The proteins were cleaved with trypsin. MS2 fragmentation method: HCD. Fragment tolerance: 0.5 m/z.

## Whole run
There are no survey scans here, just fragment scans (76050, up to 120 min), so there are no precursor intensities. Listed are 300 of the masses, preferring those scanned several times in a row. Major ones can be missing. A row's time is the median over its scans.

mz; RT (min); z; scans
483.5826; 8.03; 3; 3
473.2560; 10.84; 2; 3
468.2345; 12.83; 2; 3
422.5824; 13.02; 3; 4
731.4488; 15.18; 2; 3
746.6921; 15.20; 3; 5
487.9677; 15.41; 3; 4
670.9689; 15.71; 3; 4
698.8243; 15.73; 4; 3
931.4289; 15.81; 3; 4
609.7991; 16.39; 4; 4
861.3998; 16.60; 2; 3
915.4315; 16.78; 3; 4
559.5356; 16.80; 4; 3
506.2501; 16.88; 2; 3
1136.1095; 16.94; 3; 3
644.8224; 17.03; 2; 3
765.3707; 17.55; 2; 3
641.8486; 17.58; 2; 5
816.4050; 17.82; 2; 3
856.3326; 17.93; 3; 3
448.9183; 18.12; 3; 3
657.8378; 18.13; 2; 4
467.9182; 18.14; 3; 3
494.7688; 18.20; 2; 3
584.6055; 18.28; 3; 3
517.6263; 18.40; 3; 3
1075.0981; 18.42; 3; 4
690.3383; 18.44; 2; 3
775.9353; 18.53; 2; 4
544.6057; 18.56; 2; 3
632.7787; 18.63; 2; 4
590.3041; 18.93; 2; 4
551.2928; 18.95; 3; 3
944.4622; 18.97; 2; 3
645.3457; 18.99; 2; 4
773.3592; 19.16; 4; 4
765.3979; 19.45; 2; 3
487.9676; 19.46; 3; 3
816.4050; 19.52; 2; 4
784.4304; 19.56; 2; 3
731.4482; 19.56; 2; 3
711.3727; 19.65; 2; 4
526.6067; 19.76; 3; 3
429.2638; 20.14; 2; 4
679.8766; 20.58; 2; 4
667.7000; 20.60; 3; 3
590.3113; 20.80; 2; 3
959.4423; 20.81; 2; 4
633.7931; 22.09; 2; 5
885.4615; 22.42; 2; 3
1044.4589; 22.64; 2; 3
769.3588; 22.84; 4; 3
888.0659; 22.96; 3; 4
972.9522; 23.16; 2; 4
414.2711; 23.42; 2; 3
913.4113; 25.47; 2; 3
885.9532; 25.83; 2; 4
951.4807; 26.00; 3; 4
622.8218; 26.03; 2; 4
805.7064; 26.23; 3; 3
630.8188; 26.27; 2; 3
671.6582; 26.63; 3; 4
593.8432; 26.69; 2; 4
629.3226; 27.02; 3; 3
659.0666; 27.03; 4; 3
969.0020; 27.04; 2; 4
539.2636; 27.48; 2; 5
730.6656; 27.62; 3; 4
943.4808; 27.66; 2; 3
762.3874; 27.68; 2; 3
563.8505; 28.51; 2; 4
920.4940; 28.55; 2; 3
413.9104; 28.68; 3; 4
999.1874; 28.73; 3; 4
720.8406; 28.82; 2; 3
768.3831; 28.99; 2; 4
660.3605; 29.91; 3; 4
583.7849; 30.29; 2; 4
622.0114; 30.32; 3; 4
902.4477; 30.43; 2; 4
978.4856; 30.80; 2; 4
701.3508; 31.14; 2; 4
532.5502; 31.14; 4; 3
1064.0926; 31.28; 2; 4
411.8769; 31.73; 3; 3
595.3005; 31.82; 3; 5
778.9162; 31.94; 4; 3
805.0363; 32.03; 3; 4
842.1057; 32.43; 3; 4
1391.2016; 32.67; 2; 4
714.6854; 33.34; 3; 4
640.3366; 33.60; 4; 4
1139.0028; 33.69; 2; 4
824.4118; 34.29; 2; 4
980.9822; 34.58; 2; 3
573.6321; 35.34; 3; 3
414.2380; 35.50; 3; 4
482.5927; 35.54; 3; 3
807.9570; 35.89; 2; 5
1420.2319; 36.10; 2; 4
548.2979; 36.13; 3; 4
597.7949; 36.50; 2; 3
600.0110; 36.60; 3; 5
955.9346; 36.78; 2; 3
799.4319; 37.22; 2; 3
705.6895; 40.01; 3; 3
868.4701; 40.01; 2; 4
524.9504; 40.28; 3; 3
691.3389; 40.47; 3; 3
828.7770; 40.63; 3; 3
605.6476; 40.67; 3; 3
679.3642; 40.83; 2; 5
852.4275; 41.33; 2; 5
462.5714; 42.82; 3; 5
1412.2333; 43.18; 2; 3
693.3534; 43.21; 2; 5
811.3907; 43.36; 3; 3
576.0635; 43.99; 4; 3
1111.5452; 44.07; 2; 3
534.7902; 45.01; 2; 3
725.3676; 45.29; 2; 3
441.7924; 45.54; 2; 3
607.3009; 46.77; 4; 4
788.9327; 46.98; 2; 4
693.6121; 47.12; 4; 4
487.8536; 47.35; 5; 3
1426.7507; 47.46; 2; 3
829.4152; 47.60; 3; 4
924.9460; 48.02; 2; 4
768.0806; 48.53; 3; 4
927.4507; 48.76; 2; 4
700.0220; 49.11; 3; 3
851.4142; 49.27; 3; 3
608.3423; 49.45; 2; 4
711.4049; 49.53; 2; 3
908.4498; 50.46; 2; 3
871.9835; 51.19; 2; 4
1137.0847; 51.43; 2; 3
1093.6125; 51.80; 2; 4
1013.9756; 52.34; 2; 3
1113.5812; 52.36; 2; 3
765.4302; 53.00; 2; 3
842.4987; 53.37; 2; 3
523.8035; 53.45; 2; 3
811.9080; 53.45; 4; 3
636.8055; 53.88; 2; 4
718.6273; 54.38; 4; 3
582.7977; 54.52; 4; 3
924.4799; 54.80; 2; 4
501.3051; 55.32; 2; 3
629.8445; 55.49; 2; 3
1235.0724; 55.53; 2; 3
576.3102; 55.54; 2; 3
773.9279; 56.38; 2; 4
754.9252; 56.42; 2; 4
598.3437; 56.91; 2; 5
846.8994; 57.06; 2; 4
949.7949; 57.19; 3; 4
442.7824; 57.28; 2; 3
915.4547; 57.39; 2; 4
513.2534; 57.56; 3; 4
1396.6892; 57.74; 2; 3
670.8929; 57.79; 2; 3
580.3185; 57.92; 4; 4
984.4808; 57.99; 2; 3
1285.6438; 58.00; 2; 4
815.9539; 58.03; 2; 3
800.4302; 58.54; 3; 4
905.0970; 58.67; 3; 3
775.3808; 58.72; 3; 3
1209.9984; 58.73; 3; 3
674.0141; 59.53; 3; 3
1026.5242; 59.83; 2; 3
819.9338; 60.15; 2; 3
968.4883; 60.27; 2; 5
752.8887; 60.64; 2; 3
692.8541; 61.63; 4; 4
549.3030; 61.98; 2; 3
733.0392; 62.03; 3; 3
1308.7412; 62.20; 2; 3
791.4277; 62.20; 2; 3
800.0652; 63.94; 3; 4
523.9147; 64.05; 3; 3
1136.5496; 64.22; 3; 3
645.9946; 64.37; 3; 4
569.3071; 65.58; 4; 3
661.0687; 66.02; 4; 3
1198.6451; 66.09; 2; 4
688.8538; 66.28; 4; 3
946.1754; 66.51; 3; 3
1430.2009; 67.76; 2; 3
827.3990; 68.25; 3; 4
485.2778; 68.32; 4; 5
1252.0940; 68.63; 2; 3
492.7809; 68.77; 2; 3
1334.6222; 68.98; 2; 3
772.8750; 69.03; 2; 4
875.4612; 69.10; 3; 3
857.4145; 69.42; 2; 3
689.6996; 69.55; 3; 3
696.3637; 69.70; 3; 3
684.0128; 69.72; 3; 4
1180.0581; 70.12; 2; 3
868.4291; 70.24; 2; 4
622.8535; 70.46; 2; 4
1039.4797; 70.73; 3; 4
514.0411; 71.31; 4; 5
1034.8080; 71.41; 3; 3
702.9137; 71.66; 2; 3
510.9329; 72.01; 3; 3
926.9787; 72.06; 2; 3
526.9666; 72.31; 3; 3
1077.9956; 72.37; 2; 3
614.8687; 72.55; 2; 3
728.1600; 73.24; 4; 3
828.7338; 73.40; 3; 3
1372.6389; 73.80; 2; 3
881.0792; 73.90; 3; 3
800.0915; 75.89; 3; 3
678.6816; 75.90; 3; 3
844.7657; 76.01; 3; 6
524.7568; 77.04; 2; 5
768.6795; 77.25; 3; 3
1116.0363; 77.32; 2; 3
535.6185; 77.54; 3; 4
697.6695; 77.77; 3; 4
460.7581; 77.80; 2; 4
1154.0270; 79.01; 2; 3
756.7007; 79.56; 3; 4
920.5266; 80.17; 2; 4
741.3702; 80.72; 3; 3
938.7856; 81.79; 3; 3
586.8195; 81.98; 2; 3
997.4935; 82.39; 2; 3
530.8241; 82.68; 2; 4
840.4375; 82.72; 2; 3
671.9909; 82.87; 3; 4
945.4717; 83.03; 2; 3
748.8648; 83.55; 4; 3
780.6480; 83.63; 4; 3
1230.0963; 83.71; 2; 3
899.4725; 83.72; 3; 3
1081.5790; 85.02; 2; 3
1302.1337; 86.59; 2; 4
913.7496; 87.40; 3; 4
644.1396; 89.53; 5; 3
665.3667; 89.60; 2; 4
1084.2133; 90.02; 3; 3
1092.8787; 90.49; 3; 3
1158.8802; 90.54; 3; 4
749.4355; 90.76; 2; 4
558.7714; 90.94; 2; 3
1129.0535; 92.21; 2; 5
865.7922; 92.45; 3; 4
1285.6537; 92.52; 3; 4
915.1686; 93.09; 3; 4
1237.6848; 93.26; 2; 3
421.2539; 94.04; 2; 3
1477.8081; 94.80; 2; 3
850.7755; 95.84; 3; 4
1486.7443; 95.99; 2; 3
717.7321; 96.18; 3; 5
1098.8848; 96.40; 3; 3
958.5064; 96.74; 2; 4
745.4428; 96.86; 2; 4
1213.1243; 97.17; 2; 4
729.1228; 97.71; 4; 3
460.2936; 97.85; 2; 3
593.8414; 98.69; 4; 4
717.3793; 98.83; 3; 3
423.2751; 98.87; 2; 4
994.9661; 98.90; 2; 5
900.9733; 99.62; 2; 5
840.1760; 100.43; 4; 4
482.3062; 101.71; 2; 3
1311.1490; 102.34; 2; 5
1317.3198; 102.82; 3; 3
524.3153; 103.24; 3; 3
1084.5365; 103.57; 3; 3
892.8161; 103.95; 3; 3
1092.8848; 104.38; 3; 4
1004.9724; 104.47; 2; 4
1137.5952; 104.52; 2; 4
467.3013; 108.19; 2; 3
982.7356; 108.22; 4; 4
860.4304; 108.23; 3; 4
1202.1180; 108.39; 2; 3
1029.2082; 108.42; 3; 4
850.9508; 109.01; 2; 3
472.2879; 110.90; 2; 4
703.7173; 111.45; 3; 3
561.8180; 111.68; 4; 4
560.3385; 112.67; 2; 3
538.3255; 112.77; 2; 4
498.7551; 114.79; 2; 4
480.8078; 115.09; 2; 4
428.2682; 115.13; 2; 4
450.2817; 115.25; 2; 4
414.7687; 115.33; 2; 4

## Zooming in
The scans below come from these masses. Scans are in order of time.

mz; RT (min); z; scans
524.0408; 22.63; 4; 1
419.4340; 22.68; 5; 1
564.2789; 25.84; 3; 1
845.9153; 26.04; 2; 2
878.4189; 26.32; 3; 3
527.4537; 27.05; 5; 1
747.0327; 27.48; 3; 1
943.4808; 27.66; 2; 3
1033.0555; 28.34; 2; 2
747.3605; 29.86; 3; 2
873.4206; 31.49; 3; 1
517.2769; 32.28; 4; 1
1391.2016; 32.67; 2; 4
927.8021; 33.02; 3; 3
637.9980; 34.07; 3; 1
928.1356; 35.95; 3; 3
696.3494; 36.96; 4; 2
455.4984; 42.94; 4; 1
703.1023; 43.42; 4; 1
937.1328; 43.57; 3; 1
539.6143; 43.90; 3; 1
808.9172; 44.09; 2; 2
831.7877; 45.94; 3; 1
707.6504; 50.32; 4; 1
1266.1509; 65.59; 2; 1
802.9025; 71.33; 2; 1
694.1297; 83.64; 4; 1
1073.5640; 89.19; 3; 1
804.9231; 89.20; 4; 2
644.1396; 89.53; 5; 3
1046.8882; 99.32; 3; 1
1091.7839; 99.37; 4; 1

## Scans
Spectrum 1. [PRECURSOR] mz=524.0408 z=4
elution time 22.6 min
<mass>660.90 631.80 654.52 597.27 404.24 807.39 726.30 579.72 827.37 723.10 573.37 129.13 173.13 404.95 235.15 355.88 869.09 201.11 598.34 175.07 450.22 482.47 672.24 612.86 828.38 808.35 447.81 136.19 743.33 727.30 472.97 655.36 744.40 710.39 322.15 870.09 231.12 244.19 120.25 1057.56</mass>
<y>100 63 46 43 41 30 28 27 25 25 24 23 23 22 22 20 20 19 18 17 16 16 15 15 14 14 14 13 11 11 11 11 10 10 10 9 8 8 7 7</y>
Proposed sequence: LSGVYEHHILHPHALLTR, 0.99
Marked peaks: 660.90 is y(17)(3+); 631.80 is y(16)(3+); 654.52 is y(11)(2+); 404.24 is y(7)(2+); 807.39 is y(7); 579.72 is y(14)(3+); 723.10 is y(12)(2+); 573.37 is y(5); 173.13 is a(2); 355.88 is y(6)(2+); 869.09 is y(14)(2+); 201.11 is b(2); 175.07 is y(1); 482.47 is y(12)(3+); 612.86 is y(15)(3+); 808.35 is y(7) 13C; 136.19 is imm Y; 472.97 is y(8)(2+); 710.39 is y(6); 1057.56 is y(9)

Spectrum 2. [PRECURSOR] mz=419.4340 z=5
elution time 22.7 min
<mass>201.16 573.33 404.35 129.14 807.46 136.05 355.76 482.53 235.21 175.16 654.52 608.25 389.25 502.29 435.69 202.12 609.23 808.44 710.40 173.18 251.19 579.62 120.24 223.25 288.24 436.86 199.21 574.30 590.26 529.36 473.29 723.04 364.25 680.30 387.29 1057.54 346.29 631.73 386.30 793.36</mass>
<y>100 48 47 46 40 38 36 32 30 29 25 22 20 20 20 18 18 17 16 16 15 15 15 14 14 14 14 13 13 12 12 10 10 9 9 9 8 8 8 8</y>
The same neutral mass as scan 1, in a different charge state and at about the same time. The peaks in common include that scan's y(7), y(7)(2+), y(9), y(11)(2+), y(12)(2+), y(12)(3+), y(14)(3+) and y(16)(3+).
Proposed sequence: LSGVYEHHILHPHALLTR, 0.99
Marked peaks: 201.16 is b(2); 573.33 is y(5); 404.35 is y(7)(2+); 807.46 is y(7); 136.05 is imm Y; 355.76 is y(6)(2+); 482.53 is y(12)(3+); 175.16 is y(1); 654.52 is y(11)(2+); 389.25 is y(3); 502.29 is y(4); 808.44 is y(7) 13C; 710.40 is y(6); 173.18 is a(2); 579.62 is y(14)(3+); 574.30 is y(5) 13C; 529.36 is y(9)(2+); 723.04 is y(12)(2+); 1057.54 is y(9); 346.29 is b(9)(3+); 631.73 is y(16)(3+)

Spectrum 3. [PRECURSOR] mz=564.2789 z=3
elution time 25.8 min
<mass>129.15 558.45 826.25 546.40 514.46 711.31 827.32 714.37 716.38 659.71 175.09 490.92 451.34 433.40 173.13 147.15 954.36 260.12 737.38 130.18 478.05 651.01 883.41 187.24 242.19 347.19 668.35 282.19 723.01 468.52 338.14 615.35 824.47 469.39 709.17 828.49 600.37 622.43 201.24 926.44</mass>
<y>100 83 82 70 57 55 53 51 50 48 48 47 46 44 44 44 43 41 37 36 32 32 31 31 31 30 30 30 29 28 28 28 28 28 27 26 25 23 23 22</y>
Proposed sequence: DGSLKVHQDMELYR, 0.99
Marked peaks: 558.45 is precursor-H2O(3+); 826.25 is y(6); 546.40 is y(8)(2+); 711.31 is y(5); 827.32 is y(6) 13C; 716.38 is y(11)(2+); 659.71 is y(10)(2+); 175.09 is y(1); 490.92 is b(9)(2+); 451.34 is y(3); 433.40 is b(8)(2+); 173.13 is b(2); 954.36 is y(7); 260.12 is b(3); 737.38 is b(7); 478.05 is y(7)(2+) or y(11)(3+); 338.14 is y(2); 600.37 is b(6)

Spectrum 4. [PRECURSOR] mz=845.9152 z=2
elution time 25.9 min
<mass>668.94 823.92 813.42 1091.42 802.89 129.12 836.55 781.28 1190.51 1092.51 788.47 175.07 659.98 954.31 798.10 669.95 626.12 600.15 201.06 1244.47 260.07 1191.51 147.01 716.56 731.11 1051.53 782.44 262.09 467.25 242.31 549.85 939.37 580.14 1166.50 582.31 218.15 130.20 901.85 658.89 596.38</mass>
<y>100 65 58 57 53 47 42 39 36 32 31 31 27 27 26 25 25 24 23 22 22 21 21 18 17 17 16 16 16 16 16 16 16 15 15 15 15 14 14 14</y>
Same neutral mass as scan 3, in a different charge state and at about the same time. Recurring here: scan 3's b(3), b(6), y(1), y(7), y(10)(2+) and y(11)(2+).
Proposed sequence: DGSLKVHQDMELYR, 0.99
Marked peaks: 1091.42 is y(8); 836.55 is precursor-H2O(2+); 1190.51 is y(9); 1092.51 is y(8) 13C; 788.47 is y(13)(2+); 175.07 is y(1); 659.98 is y(10)(2+); 954.31 is y(7); 600.15 is b(6); 260.07 is b(3); 1191.51 is y(9) 13C; 716.56 is y(11)(2+); 580.14 is y(4); 582.31 is b(6)-H2O

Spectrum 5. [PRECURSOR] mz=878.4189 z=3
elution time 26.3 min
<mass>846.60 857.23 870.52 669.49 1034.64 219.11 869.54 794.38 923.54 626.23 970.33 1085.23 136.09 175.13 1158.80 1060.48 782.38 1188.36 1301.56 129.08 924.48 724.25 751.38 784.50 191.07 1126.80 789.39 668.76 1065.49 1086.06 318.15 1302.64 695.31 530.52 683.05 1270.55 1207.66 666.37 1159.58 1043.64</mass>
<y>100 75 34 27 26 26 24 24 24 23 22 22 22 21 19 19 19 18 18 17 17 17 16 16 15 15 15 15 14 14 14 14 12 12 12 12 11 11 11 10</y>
Proposed sequence: SMVM(+15.99)TEAQKESTAYHEAGHAIIGR, 0.90
Marked peaks: 870.52 is y(16)(2+); 1034.64 is y(19)(2+); 219.11 is b(2); 794.38 is y(8); 923.54 is y(9); 970.33 is y(18)(2+); 1085.23 is y(20)(2+); 136.09 is imm Y; 175.13 is y(1); 1158.80 is y(21)(2+); 1060.48 is y(10); 924.48 is y(9) 13C; 191.07 is a(2); 318.15 is b(3); 695.31 is b(6); 666.37 is y(6)

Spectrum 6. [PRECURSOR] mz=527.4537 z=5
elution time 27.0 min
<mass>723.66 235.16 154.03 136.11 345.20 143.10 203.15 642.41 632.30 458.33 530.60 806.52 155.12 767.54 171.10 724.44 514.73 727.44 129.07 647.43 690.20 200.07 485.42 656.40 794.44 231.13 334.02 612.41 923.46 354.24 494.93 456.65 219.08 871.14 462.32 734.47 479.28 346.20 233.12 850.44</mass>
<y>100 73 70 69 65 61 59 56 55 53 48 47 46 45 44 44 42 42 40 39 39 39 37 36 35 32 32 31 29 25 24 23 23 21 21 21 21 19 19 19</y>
Proposed sequence: SM(+15.99)VMTEAQKESTAYHEAGHAIIGR, 0.60; or SMVM(+15.99)TEAQKESTAYHEAGHAIIGR, 0.35
Marked peaks under the best match: 235.16 is b(2); 136.11 is imm Y; 345.20 is y(3); 458.33 is y(4); 806.52 is y(15)(2+); 767.54 is y(21)(3+); 690.20 is y(19)(3+); 794.44 is y(8); 334.02 is b(3) or y(6)(2+); 612.41 is y(11)(2+); 923.46 is y(9); 494.93 is y(14)(3+); 462.32 is y(9)(2+); 233.12 is b(4)(2+)

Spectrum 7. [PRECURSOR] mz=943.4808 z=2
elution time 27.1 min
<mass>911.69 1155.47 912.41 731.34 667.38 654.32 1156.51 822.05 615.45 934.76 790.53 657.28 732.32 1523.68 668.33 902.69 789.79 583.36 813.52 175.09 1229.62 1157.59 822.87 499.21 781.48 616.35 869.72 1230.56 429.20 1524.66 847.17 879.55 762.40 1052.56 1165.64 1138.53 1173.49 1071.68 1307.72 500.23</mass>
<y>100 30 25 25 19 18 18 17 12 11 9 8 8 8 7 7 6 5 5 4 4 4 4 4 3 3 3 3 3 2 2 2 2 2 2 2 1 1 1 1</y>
Proposed sequence: KDQGIDLRNDPLAM(+15.99)QR, 0.90
Marked peaks: 1155.47 is b(10); 731.34 is y(6); 1156.51 is b(10) 13C; 822.05 is y(14)(2+); 615.45 is y(10)(2+); 934.76 is precursor-H2O(2+); 657.28 is b(6); 732.32 is y(6) 13C; 175.09 is y(1); 1229.62 is y(10); 1230.56 is y(10) 13C; 429.20 is b(4); 879.55 is y(15)(2+); 1138.53 is b(10)-NH3

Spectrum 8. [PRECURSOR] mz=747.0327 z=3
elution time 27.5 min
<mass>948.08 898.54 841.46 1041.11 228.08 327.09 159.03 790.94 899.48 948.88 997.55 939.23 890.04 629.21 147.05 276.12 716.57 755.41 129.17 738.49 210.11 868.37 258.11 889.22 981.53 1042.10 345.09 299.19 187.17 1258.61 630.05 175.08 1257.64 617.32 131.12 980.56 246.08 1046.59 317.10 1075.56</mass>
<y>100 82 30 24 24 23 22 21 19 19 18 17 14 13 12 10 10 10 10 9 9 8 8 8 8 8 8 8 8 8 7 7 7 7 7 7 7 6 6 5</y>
Proposed sequence: ASSVVNTAFEQREVSQTEEK, 0.99
Marked peaks: 948.08 is y(16)(2+); 898.54 is y(15)(2+); 841.46 is y(14)(2+); 1041.11 is y(18)(2+); 228.08 is b(3)-H2O; 327.09 is b(4)-H2O; 159.03 is b(2); 790.94 is y(13)(2+); 997.55 is y(17)(2+); 147.05 is y(1); 276.12 is y(2); 755.41 is y(12)(2+); 129.17 is y(1)-H2O; 258.11 is y(2)-H2O; 345.09 is b(4); 131.12 is a(2); 246.08 is b(3); 317.10 is a(4); 1075.56 is y(19)-H2O(2+)

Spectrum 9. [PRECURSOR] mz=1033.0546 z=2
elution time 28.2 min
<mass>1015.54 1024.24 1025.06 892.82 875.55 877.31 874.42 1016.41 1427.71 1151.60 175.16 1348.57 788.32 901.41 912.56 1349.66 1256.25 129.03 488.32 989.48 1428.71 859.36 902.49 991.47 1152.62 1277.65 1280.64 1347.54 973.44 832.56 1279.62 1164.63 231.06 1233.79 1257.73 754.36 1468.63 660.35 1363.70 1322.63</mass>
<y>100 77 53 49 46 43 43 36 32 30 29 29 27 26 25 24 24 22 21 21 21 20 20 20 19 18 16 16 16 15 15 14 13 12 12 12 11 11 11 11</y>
Proposed sequence: EIVSELDKHIIGQDNAKR, 0.90
Marked peaks: 1024.24 is precursor-H2O(2+); 1151.60 is y(10); 175.16 is y(1); 788.32 is y(7); 901.41 is y(8); 488.32 is y(4); 1152.62 is y(10) 13C; 1277.65 is b(11); 1279.62 is y(11); 1164.63 is b(10); 754.36 is y(13)(2+)

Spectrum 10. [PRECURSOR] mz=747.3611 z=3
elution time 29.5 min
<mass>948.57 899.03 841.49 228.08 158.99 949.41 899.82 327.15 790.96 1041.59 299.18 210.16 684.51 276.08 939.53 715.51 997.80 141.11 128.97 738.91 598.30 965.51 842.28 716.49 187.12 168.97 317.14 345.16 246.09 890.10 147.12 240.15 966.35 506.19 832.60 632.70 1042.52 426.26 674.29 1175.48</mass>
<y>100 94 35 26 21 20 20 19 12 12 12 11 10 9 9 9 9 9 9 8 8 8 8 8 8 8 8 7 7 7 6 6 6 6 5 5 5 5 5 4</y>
Relative to scan 8, this peptide measures about 0.99 Da heavier. Recurring here: that scan's y(1), y(2), y(13)(2+), y(14)(2+), y(15)(2+), y(16)(2+), y(17)(2+) and y(18)(2+).
Proposed sequence: ASSVVN(+0.98)TAFEQREVSQTEEK, 0.95
Marked peaks: 948.57 is y(16)(2+); 899.03 is y(15)(2+); 841.49 is y(14)(2+); 228.08 is b(3)-H2O; 158.99 is b(2); 327.15 is b(4)-H2O; 790.96 is y(13)(2+); 1041.59 is y(18)(2+); 276.08 is y(2); 939.53 is y(16)-H2O(2+); 997.80 is y(17)(2+); 141.11 is b(2)-H2O; 128.97 is y(1)-H2O; 317.14 is a(4); 345.16 is b(4); 246.09 is b(3); 147.12 is y(1); 506.19 is y(4); 632.70 is y(16)(3+); 426.26 is b(5)-H2O

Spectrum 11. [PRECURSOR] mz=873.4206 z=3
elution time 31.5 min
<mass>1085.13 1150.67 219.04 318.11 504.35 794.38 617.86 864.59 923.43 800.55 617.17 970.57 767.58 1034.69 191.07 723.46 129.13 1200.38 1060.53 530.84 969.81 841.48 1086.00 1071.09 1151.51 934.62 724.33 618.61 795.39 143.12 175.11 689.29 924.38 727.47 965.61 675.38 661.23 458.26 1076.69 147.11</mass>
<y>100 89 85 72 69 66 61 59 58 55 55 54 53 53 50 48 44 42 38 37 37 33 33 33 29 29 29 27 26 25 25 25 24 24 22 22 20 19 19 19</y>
Proposed sequence: SMVMTEAQKESTAYHEAGHAIIGR picked at isotope +1, 0.90
Marked peaks: 1085.13 is y(20)(2+); 1150.67 is y(21)(2+); 219.04 is b(2); 318.11 is b(3); 794.38 is y(8); 923.43 is y(9); 800.55 is y(22)(3+); 767.58 is y(21)(3+); 1034.69 is y(19)(2+); 191.07 is a(2); 723.46 is y(7); 1200.38 is y(22)(2+); 1060.53 is y(10); 530.84 is y(10)(2+); 969.81 is y(18)(2+); 934.62 is y(17)(2+); 724.33 is y(7) 13C; 795.39 is y(8) 13C; 175.11 is y(1); 924.38 is y(9) 13C; 661.23 is b(6)-H2O; 458.26 is y(4)

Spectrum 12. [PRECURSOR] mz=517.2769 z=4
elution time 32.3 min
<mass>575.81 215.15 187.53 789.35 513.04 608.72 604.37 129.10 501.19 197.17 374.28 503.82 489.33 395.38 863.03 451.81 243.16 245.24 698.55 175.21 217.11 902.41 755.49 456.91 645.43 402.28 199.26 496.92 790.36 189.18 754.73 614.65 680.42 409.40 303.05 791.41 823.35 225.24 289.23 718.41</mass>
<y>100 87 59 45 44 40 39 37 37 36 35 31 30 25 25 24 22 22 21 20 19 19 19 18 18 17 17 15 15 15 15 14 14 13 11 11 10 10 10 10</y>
Proposed sequence: EIVSELDKHIIGQDN(+0.98)AKR, 0.99
Marked peaks: 575.81 is y(15)(3+); 215.15 is a(2); 789.35 is y(7) or b(14)(2+); 513.04 is precursor-H2O(4+); 608.72 is y(16)(3+); 604.37 is y(5); 374.28 is y(3); 503.82 is y(13)(3+); 489.33 is y(4); 395.38 is y(7)(2+); 863.03 is y(15)(2+); 451.81 is y(8)(2+); 243.16 is b(2); 245.24 is y(4)(2+); 698.55 is y(12)(2+); 175.21 is y(1); 902.41 is y(8); 225.24 is b(2)-H2O

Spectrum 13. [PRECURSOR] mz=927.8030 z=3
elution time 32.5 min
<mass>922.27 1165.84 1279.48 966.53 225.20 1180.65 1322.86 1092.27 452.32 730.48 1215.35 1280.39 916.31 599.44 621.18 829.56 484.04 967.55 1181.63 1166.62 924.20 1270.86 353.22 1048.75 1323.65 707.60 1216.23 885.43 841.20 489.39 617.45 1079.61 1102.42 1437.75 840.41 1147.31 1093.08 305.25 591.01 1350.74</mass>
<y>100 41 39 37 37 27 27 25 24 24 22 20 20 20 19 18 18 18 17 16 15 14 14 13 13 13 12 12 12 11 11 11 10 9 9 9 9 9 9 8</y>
Proposed sequence: HSQVFSTAEDNQSAVTIHVLQGERK, 0.99
Marked peaks: 922.27 is precursor-H2O(3+); 1165.84 is y(21)(2+); 1279.48 is y(23)(2+); 966.53 is y(8); 225.20 is b(2); 1180.65 is y(10); 1322.86 is y(24)(2+); 1092.27 is y(20)(2+); 452.32 is b(4); 730.48 is y(6); 1215.35 is y(22)(2+); 829.56 is y(7); 484.04 is y(8)(2+); 967.55 is y(8) 13C; 1181.63 is y(10) 13C; 353.22 is b(3); 1048.75 is y(19)(2+); 707.60 is b(13)-H2O(2+); 489.39 is y(4); 617.45 is y(5); 1079.61 is y(9); 1102.42 is b(10); 1437.75 is y(13); 840.41 is b(8)-H2O or y(15)(2+); 1147.31 is b(21)(2+); 591.01 is y(10)(2+); 1350.74 is y(12)

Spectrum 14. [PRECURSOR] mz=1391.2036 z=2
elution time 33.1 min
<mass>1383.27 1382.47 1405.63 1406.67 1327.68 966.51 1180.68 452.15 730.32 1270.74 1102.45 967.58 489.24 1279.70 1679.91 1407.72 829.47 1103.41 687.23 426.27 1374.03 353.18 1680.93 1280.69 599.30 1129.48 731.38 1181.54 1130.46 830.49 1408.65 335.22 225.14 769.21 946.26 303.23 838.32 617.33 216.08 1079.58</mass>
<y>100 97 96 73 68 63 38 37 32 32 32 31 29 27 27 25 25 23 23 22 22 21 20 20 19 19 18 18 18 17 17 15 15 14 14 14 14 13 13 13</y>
Same neutral mass as scan 13, in a different charge state. The peaks in common include that scan's b(10), y(4), y(5), y(6), y(7), y(8), y(9) and y(10).
Proposed sequence: HSQVFSTAEDNQSAVTIHVLQGERK, 0.99
Marked peaks: 1382.47 is precursor-H2O(2+); 966.51 is y(8); 1180.68 is y(10); 452.15 is b(4); 730.32 is y(6); 1102.45 is b(10); 967.58 is y(8) 13C; 489.24 is y(4); 1279.70 is y(11); 1679.91 is y(15); 829.47 is y(7); 1103.41 is b(10) 13C; 353.18 is b(3); 1680.93 is y(15) 13C; 1280.69 is y(11) 13C; 599.30 is b(5); 731.38 is y(6) 13C; 1181.54 is y(10) 13C; 335.22 is b(3)-H2O; 225.14 is b(2); 769.21 is b(7)-H2O; 303.23 is y(2); 617.33 is y(5); 1079.58 is y(9)

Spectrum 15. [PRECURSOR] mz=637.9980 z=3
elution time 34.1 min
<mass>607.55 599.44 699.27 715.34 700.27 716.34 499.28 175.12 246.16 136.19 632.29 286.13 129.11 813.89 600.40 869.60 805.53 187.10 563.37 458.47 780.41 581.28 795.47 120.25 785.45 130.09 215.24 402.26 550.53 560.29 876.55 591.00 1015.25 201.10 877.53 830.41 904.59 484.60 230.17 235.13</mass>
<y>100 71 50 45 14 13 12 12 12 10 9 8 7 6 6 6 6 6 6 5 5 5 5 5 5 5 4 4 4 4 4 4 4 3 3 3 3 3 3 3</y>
Proposed sequence: K(+42.01)DQGIDLRNDPLAMQR, 0.45
Marked peaks: 607.55 is y(10)(2+); 599.44 is b(10)(2+); 699.27 is b(6); 715.34 is y(6); 700.27 is b(6) 13C; 716.34 is y(6) 13C; 175.12 is y(1); 632.29 is precursor-H2O(3+); 813.89 is y(14)(2+); 869.60 is b(15)(2+); 830.41 is y(7)

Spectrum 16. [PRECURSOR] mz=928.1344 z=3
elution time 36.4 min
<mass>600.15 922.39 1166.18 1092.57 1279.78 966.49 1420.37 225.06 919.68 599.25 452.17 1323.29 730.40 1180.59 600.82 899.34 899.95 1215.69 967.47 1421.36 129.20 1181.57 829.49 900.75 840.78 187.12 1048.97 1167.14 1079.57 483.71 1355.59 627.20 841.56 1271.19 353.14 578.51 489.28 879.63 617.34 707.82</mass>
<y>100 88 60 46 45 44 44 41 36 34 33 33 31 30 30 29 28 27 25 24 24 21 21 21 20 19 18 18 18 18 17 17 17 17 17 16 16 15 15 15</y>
Relative to scan 14, this peptide measures about 0.99 Da heavier. The peaks in common include scan 14's b(5), y(4), y(5), y(6), y(7), y(8), y(9) and y(10).
Proposed sequence: HSQVFSTAEDN(+0.98)QSAVTIHVLQGERK, 0.65; or HSQVFSTAEDNQ(+0.98)SAVTIHVLQGERK, 0.30
Marked peaks under the best match: 922.39 is precursor-H2O(3+); 1166.18 is y(21)(2+); 1092.57 is y(20)(2+); 1279.78 is y(11) or y(23)(2+); 966.49 is y(8); 225.06 is b(2); 599.25 is b(5); 452.17 is b(4); 1323.29 is y(24)(2+); 730.40 is y(6); 1180.59 is y(10); 899.95 is b(17)-H2O(2+); 1215.69 is y(22)(2+); 967.47 is y(8) 13C; 1181.57 is y(10) 13C; 829.49 is y(7); 840.78 is y(15)(2+); 1048.97 is y(19)(2+); 1079.57 is y(9); 483.71 is y(8)(2+); 353.14 is b(3); 489.28 is y(4); 879.63 is b(24)(3+); 617.34 is y(5); 707.82 is b(13)-H2O(2+)

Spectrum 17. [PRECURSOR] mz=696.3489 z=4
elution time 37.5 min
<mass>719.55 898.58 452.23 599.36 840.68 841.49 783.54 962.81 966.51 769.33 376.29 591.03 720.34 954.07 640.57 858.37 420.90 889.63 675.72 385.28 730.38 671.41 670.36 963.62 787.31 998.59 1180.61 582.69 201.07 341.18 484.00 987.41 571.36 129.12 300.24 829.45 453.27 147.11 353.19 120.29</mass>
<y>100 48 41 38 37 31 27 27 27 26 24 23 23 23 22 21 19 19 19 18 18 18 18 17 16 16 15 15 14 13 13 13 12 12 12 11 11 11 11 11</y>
Compared with scan 14, the neutral mass is about 0.97 Da heavier. Shared peaks include that scan's b(3), b(4), y(6), y(7), y(8) and y(10).
Proposed sequence: HSQVFSTAEDN(+0.98)QSAVTIHVLQGERK, 0.80; or HSQVFSTAEDNQ(+0.98)SAVTIHVLQGERK, 0.20
Marked peaks under the best match: 719.55 is y(13)(2+); 898.58 is y(16)(2+); 452.23 is b(4); 599.36 is b(5) or y(16)(3+); 840.68 is y(15)(2+); 783.54 is y(14)(2+); 962.81 is y(17)(2+); 966.51 is y(8); 769.33 is b(7)-H2O; 591.03 is y(10)(2+); 954.07 is y(17)-H2O(2+); 640.57 is y(11)(2+); 858.37 is b(8); 889.63 is y(16)-H2O(2+); 675.72 is y(12)(2+); 730.38 is y(6); 787.31 is b(7); 998.59 is y(18)(2+); 1180.61 is y(10); 484.00 is y(8)(2+); 987.41 is b(9); 129.12 is y(1)-H2O; 300.24 is b(5)(2+); 829.45 is y(7); 453.27 is b(4) 13C; 147.11 is y(1); 353.19 is b(3)

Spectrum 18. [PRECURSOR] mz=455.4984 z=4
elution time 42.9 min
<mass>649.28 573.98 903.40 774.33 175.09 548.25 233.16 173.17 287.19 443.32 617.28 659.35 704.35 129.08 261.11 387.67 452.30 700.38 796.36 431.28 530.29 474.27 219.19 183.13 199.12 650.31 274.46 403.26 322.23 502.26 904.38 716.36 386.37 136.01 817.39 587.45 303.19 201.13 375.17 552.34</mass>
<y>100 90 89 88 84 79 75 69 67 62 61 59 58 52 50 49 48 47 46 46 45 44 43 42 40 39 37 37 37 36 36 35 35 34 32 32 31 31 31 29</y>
Proposed sequence: VFRVVDSIEDEVQKR, 0.99
Marked peaks: 903.40 is y(7); 774.33 is y(6); 175.09 is y(1); 659.35 is y(5); 452.30 is y(7)(2+); 431.28 is y(3); 530.29 is y(4); 219.19 is a(2); 403.26 is b(3); 502.26 is b(4); 904.38 is y(7) 13C; 716.36 is b(6); 303.19 is y(2); 375.17 is a(3); 552.34 is y(9)(2+)

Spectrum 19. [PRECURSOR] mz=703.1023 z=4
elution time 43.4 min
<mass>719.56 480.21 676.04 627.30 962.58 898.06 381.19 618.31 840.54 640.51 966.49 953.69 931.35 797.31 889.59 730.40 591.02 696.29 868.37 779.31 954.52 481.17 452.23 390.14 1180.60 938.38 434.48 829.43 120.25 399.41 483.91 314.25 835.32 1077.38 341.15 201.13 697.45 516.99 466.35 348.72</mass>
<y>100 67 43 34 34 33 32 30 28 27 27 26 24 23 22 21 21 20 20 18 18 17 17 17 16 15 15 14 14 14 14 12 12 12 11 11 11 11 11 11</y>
Relative to scan 14, the neutral mass is about 27.99 Da heavier. Recurring here: that scan's y(6), y(7) and y(8). Shifted by that mass: scan 14's b(3) to 381.19, b(4) to 480.21, b(5) to 627.30.
Proposed sequence: (+27.99)-HSQVFSTAEDNQSAVTIHVLQGERK, 0.85
Marked peaks: 719.56 is y(13)(2+); 480.21 is b(4); 676.04 is y(12)(2+); 627.30 is b(5); 962.58 is y(17)(2+); 898.06 is y(16)(2+); 381.19 is b(3); 840.54 is y(15)(2+); 640.51 is y(11)(2+); 966.49 is y(8); 953.69 is y(17)-H2O(2+); 797.31 is b(7)-H2O; 730.40 is y(6); 591.02 is y(10)(2+); 696.29 is b(6)-H2O; 868.37 is b(8)-H2O; 481.17 is b(4) 13C; 452.23 is a(4); 1180.60 is y(10) or b(22)-H2O(2+); 829.43 is y(7); 483.91 is y(8)(2+); 314.25 is b(5)(2+); 697.45 is b(6)-H2O 13C

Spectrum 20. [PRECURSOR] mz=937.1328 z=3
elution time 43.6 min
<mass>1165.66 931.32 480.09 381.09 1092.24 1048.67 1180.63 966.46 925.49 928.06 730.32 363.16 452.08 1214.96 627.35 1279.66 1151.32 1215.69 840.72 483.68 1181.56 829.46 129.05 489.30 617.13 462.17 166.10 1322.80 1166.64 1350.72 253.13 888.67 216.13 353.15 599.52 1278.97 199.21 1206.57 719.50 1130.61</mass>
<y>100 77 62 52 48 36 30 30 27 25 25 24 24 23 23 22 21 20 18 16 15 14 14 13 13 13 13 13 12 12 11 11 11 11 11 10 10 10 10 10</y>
Same neutral mass as scan 19, in a different charge state and at about the same time. Recurring here: scan 19's b(3), b(5), y(6), y(7), y(8), y(8)(2+), y(13)(2+) and y(15)(2+).
Proposed sequence: (+27.99)-HSQVFSTAEDNQSAVTIHVLQGERK, 0.85
Marked peaks: 1165.66 is y(21)(2+); 931.32 is precursor-H2O(3+); 480.09 is b(4) or y(13)(3+); 381.09 is b(3); 1092.24 is y(20)(2+); 1048.67 is y(19)(2+); 1180.63 is y(10); 966.46 is y(8); 730.32 is y(6); 363.16 is b(3)-H2O; 1214.96 is y(22)(2+); 627.35 is b(5); 1279.66 is y(11); 840.72 is y(15)(2+); 483.68 is y(8)(2+); 1181.56 is y(10) 13C; 829.46 is y(7); 129.05 is y(1)-H2O; 489.30 is y(4); 617.13 is y(5); 462.17 is b(4)-H2O; 166.10 is b(1); 1322.80 is y(24)(2+); 1350.72 is y(12); 253.13 is b(2); 353.15 is a(3); 1278.97 is y(23)(2+); 1206.57 is y(22)-NH3(2+) or y(22)-H2O(2+); 719.50 is y(13)(2+)

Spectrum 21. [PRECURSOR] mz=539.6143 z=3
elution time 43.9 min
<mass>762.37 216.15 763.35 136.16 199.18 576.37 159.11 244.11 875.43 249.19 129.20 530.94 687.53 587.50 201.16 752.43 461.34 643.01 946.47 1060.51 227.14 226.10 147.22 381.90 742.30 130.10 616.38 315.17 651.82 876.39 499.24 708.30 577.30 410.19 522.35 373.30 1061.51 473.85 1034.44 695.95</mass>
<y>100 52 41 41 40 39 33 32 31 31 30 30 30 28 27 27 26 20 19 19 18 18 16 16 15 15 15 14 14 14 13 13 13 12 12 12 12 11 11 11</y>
Proposed sequence: NEAELNALWDSKVK, 0.99
Marked peaks: 762.37 is y(6); 216.15 is a(2); 763.35 is y(6) 13C; 576.37 is y(5); 159.11 is imm W; 244.11 is b(2); 875.43 is y(7); 530.94 is y(9)(2+); 687.53 is y(12)(2+); 587.50 is y(10)(2+); 461.34 is y(4); 643.01 is y(11)-H2O(2+); 946.47 is y(8); 1060.51 is y(9); 227.14 is b(2)-NH3; 226.10 is b(2)-H2O; 147.22 is y(1); 381.90 is y(6)(2+); 742.30 is b(7); 315.17 is b(3); 651.82 is y(11)(2+); 876.39 is y(7) 13C; 577.30 is y(5) 13C; 1061.51 is y(9) 13C; 473.85 is y(8)(2+)

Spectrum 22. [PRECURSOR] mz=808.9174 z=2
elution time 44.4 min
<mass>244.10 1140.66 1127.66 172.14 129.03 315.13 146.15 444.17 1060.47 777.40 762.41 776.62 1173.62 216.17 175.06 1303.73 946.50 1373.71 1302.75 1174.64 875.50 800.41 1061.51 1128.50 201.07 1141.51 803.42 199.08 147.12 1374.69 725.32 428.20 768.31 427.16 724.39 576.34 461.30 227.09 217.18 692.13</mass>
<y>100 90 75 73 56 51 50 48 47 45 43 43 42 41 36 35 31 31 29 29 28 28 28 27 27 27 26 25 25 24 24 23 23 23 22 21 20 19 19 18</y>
The same neutral mass as scan 21, at another charge and at about the same time. Shared peaks include that scan's b(3), y(1), y(4), y(5), y(6), y(7), y(8) and y(9).
Proposed sequence: NEAELNALWDSKVK, 0.99
Marked peaks: 244.10 is b(2); 129.03 is y(1)-H2O; 315.13 is b(3); 444.17 is b(4); 1060.47 is y(9); 762.41 is y(6); 1173.62 is y(10); 216.17 is a(2); 946.50 is y(8); 1373.71 is y(12); 1302.75 is y(11); 1174.64 is y(10) 13C; 875.50 is y(7); 1061.51 is y(9) 13C; 147.12 is y(1); 1374.69 is y(12) 13C; 725.32 is b(7)-NH3; 427.16 is b(4)-NH3; 724.39 is b(7)-H2O; 576.34 is y(5); 461.30 is y(4); 227.09 is b(2)-NH3

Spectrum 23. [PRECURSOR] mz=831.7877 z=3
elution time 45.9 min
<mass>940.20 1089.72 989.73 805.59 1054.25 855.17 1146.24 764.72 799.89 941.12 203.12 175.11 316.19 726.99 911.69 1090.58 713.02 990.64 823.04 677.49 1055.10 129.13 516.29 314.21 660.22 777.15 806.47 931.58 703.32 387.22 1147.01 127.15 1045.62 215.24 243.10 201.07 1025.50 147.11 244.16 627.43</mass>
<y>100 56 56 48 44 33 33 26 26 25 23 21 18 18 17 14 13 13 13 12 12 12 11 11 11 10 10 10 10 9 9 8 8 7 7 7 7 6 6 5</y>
Proposed sequence: AMLAEVGLVGKAPGRYNLHLGGNR, 0.99
Marked peaks: 940.20 is y(18)(2+); 1089.72 is y(21)(2+); 989.73 is y(19)(2+) or b(19)(2+); 805.59 is y(15)(2+); 1054.25 is y(20)(2+); 855.17 is y(16)(2+); 1146.24 is y(22)(2+); 764.72 is y(22)(3+); 203.12 is b(2); 175.11 is y(1); 316.19 is b(3); 726.99 is y(21)(3+); 911.69 is y(17)(2+); 713.02 is y(13)(2+); 677.49 is y(12)(2+); 516.29 is y(5) or b(5); 660.22 is y(19)(3+) or b(19)(3+); 777.15 is y(14)(2+); 703.32 is y(20)(3+); 387.22 is b(4); 1025.50 is y(9)-H2O; 627.43 is y(18)(3+)

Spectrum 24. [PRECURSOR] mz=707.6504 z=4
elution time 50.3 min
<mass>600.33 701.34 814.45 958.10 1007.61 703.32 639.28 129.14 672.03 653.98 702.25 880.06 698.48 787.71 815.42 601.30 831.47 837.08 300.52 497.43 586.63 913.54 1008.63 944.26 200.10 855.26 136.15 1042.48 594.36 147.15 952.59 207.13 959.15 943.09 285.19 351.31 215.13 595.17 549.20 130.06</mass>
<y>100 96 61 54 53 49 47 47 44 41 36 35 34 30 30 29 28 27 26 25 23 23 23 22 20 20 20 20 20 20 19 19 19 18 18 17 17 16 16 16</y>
Proposed sequence: GVQLHNEKDLTK(+42.01)PAVLEVITPTQVR, 0.25; or GVQLHNEK(+42.01)DLTKPAVLEVITPTQVR, 0.10
Marked peaks under the best match: 600.33 is y(5); 701.34 is y(6); 814.45 is y(7); 958.10 is b(17)(2+); 1007.61 is b(18)(2+); 639.28 is b(17)(3+); 129.14 is a(2); 672.03 is b(18)(3+); 702.25 is y(6) 13C; 787.71 is b(14)(2+); 815.42 is y(7) 13C; 601.30 is y(5) 13C; 837.08 is b(15)(2+); 913.54 is y(8); 1042.48 is y(9); 952.59 is y(17)-H2O(2+); 285.19 is b(3); 351.31 is y(6)(2+)

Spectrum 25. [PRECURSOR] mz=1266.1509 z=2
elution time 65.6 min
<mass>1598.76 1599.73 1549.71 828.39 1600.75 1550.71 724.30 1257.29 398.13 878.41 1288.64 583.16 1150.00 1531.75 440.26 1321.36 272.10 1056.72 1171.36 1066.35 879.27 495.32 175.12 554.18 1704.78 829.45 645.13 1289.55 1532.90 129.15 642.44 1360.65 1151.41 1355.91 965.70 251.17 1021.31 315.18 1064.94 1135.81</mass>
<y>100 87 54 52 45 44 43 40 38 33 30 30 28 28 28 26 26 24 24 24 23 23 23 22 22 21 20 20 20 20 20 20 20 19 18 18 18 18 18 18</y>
Proposed sequence: KGPLVFGEPIAASLGTDGTHYWSK, 0.90
Marked peaks: 828.39 is b(8); 1257.29 is precursor-H2O(2+); 878.41 is y(7); 583.16 is y(4); 1056.72 is b(21)(2+); 879.27 is y(7) 13C; 495.32 is b(5); 829.45 is b(8) 13C; 129.15 is y(1)-H2O; 642.44 is b(6); 1151.41 is y(10)

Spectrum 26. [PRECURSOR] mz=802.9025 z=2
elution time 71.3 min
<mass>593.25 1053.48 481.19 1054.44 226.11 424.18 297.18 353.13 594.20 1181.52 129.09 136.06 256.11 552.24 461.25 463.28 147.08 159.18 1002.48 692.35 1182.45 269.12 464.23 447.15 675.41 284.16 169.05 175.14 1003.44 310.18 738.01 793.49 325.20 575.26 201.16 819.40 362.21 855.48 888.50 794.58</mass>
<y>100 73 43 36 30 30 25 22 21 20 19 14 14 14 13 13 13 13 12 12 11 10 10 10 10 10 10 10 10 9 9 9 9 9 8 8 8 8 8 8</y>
Proposed sequence: (+27.99)-INPAGAPTYVPGEYK, 0.90
Marked peaks: 593.25 is y(5); 1053.48 is y(9); 481.19 is b(5); 1054.44 is y(9) 13C; 424.18 is b(4); 353.13 is b(3); 594.20 is y(5) 13C; 1181.52 is y(11); 129.09 is y(1)-H2O; 136.06 is imm Y; 256.11 is b(2); 552.24 is b(6); 463.28 is b(5)-H2O; 147.08 is y(1); 692.35 is y(6); 1182.45 is y(11) 13C; 675.41 is y(13)(2+); 310.18 is y(2); 325.20 is a(3); 575.26 is y(5)-H2O; 855.48 is y(7)

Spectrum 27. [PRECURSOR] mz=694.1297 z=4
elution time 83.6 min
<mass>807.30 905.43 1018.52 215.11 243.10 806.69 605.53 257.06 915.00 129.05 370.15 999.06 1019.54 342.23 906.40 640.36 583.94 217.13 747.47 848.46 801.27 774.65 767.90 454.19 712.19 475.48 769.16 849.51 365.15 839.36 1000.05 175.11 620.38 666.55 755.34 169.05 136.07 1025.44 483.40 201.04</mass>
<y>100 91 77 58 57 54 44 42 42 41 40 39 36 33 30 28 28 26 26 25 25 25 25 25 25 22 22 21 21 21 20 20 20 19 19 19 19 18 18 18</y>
Proposed sequence: ELLPPVALLEKFPATEN(+0.98)AANTVAHAR, 0.30; or ELLPPVALLEKFPATENAAN(+0.98)TVAHAR, 0.20; or ELLPPVALLEKFPATENAANTVAHAR picked at isotope +1, 0.15
Marked peaks under the best match: 215.11 is a(2); 243.10 is b(2); 774.65 is y(22)(3+); 454.19 is y(4); 712.19 is y(14)(2+); 475.48 is y(14)(3+); 365.15 is y(3)-H2O; 839.36 is y(8); 175.11 is y(1); 1025.44 is y(10)

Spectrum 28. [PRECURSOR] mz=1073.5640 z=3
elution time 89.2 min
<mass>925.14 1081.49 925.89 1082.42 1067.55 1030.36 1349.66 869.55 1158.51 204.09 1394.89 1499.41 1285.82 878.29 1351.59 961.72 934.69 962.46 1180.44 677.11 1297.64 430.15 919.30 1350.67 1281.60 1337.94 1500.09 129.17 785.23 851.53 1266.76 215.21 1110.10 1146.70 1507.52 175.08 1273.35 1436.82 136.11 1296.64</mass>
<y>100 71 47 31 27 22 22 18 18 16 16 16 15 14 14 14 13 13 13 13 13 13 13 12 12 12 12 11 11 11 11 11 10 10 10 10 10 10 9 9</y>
Proposed sequence: TIDDPRFSIIHGPFSALGEYVAERDLIGK picked at isotope +2, 0.90
Marked peaks: 925.14 is y(25)(3+); 1030.36 is y(19)(2+); 1349.66 is y(12); 1158.51 is b(10) or b(21)(2+); 204.09 is y(2); 878.29 is b(16)(2+); 961.72 is y(18)(2+); 934.69 is b(17)(2+); 677.11 is b(12)(2+); 430.15 is y(4); 1350.67 is y(12) 13C; 1337.94 is y(24)(2+); 129.17 is y(1)-H2O; 215.21 is b(2); 1146.70 is y(10)-NH3; 1507.52 is b(27)(2+); 136.11 is imm Y

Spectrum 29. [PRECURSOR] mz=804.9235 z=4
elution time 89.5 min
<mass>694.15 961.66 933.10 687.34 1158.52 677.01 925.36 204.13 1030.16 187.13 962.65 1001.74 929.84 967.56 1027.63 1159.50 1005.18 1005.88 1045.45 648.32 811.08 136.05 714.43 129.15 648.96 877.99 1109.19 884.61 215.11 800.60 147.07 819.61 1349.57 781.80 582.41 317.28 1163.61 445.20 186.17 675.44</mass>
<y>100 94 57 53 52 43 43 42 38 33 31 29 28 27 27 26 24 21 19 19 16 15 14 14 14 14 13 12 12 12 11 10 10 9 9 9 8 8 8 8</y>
Proposed sequence: TIDDPRFSIIHGPFSALGEYVAERDLIGK, 0.99
Marked peaks: 961.66 is y(18)(2+); 933.10 is y(17)(2+); 687.34 is y(19)(3+); 1158.52 is b(10) or b(21)(2+); 677.01 is b(12)(2+); 204.13 is y(2); 1030.16 is y(19)(2+); 187.13 is a(2); 1001.74 is y(27)(3+); 929.84 is b(25)(3+); 967.56 is b(26)(3+); 1027.63 is b(19)(2+); 1005.18 is b(27)(3+); 1045.45 is b(9); 648.32 is b(11)(2+); 811.08 is y(15)(2+); 136.05 is imm Y; 129.15 is y(1)-H2O; 877.99 is b(16)(2+); 1109.19 is b(20)(2+); 884.61 is y(16)(2+); 215.11 is b(2); 800.60 is precursor-H2O(4+); 147.07 is y(1); 1349.57 is y(12); 582.41 is y(10)(2+); 317.28 is y(3); 1163.61 is y(10); 445.20 is b(4); 186.17 is y(2)-H2O; 675.44 is y(12)(2+)

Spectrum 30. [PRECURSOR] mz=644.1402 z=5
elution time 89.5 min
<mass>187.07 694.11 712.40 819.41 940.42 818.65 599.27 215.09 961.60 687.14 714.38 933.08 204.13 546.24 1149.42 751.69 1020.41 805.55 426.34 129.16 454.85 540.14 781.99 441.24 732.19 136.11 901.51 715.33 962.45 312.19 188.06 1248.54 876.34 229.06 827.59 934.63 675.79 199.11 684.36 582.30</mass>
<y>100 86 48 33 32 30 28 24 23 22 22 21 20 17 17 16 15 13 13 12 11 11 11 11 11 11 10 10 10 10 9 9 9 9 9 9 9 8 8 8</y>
Same neutral mass as scan 29, in a different charge state and at about the same time. Shared peaks include that scan's b(2), y(2), y(10)(2+), y(17)(2+), y(18)(2+) and y(19)(3+).
Proposed sequence: TIDDPRFSIIHGPFSALGEYVAERDLIGK, 0.90
Marked peaks: 187.07 is a(2); 215.09 is b(2); 961.60 is y(18)(2+); 687.14 is y(19)(3+); 933.08 is y(17)(2+); 204.13 is y(2); 129.16 is y(1)-H2O; 732.19 is y(13)(2+); 136.11 is imm Y; 901.51 is y(8); 312.19 is b(3)-H2O; 934.63 is b(17)(2+); 684.36 is y(6)-NH3; 582.30 is y(10)(2+)

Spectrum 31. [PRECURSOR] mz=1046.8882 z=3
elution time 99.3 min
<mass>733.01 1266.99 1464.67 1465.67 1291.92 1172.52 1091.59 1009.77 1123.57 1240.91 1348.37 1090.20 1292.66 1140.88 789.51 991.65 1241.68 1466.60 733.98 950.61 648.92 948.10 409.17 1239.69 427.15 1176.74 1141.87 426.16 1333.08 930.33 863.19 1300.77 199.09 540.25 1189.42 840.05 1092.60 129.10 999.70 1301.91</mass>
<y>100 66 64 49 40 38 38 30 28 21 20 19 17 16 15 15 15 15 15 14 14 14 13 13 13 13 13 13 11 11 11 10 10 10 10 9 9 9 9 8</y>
Proposed sequence: SNGGGALTEAVSLSGLFIPAGPIVQVRDNNGK, 0.90
Marked peaks: 733.01 is y(14)(2+); 1464.67 is y(14); 1465.67 is y(14) 13C; 1291.92 is y(25)(2+); 1091.59 is y(21)(2+); 1348.37 is y(26)(2+); 789.51 is y(15)(2+); 991.65 is y(19)(2+); 950.61 is b(21)(2+); 648.92 is y(12)(2+); 948.10 is y(18)(2+); 1239.69 is y(11); 427.15 is b(6)-NH3; 1176.74 is y(23)(2+); 426.16 is b(6)-H2O; 930.33 is y(8); 863.19 is y(16)(2+); 540.25 is b(7)-NH3; 129.10 is y(1)-H2O

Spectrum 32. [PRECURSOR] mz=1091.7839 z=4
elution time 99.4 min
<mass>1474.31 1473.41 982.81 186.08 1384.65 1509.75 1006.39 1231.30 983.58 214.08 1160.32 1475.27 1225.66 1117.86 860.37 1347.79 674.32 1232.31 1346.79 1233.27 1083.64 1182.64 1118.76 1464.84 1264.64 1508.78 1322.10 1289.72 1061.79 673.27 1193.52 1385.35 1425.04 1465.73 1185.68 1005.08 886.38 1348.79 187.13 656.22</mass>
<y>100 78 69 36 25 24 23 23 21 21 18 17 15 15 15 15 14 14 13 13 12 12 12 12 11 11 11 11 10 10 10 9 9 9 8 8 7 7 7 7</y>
Proposed sequence: NVSTGDVNVEM(+15.99)NAAPGVDLTQLLNNMRSQYEQLAEQNRK picked at isotope +1, 0.75
Marked peaks: 1473.41 is y(25)(2+); 982.81 is y(25)(3+); 186.08 is a(2); 1006.39 is y(26)(3+); 1231.30 is y(32)(3+); 214.08 is b(2); 1347.79 is b(13); 674.32 is y(5); 1346.79 is y(22)(2+); 1508.78 is y(26)(2+); 673.27 is b(7); 1425.04 is y(24)(2+); 1005.08 is y(16)(2+); 886.38 is b(9)

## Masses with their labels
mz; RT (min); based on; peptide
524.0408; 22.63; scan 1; LSGVYEHHILHPHALLTR
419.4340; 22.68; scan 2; LSGVYEHHILHPHALLTR
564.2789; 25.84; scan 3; DGSLKVHQDMELYR
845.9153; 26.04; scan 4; DGSLKVHQDMELYR
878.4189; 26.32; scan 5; SMVM(+15.99)TEAQKESTAYHEAGHAIIGR
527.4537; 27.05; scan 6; SM(+15.99)VMTEAQKESTAYHEAGHAIIGR (site uncertain)
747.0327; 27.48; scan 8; ASSVVNTAFEQREVSQTEEK
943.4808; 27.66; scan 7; KDQGIDLRNDPLAM(+15.99)QR
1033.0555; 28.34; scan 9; EIVSELDKHIIGQDNAKR
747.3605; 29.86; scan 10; ASSVVN(+0.98)TAFEQREVSQTEEK
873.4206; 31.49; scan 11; SMVMTEAQKESTAYHEAGHAIIGR picked at isotope +1
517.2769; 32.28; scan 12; EIVSELDKHIIGQDN(+0.98)AKR
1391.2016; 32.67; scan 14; HSQVFSTAEDNQSAVTIHVLQGERK
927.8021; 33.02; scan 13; HSQVFSTAEDNQSAVTIHVLQGERK
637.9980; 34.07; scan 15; K(+42.01)DQGIDLRNDPLAMQR (only a guess)
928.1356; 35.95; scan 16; HSQVFSTAEDN(+0.98)QSAVTIHVLQGERK (site uncertain)
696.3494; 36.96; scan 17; HSQVFSTAEDN(+0.98)QSAVTIHVLQGERK (site uncertain)
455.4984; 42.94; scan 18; VFRVVDSIEDEVQKR
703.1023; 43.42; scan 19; (+27.99)-HSQVFSTAEDNQSAVTIHVLQGERK
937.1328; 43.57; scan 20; (+27.99)-HSQVFSTAEDNQSAVTIHVLQGERK
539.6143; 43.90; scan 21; NEAELNALWDSKVK
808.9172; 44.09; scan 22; NEAELNALWDSKVK
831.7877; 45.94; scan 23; AMLAEVGLVGKAPGRYNLHLGGNR
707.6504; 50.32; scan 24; GVQLHNEKDLTK(+42.01)PAVLEVITPTQVR (only a guess)
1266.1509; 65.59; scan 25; KGPLVFGEPIAASLGTDGTHYWSK
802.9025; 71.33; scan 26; (+27.99)-INPAGAPTYVPGEYK
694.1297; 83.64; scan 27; ELLPPVALLEKFPATEN(+0.98)AANTVAHAR (only a guess)
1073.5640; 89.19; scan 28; TIDDPRFSIIHGPFSALGEYVAERDLIGK picked at isotope +2
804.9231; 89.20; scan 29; TIDDPRFSIIHGPFSALGEYVAERDLIGK
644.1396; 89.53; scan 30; TIDDPRFSIIHGPFSALGEYVAERDLIGK
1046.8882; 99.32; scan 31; SNGGGALTEAVSLSGLFIPAGPIVQVRDNNGK
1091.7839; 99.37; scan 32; NVSTGDVNVEM(+15.99)NAAPGVDLTQLLNNMRSQYEQLAEQNRK picked at isotope +1 (uncertain)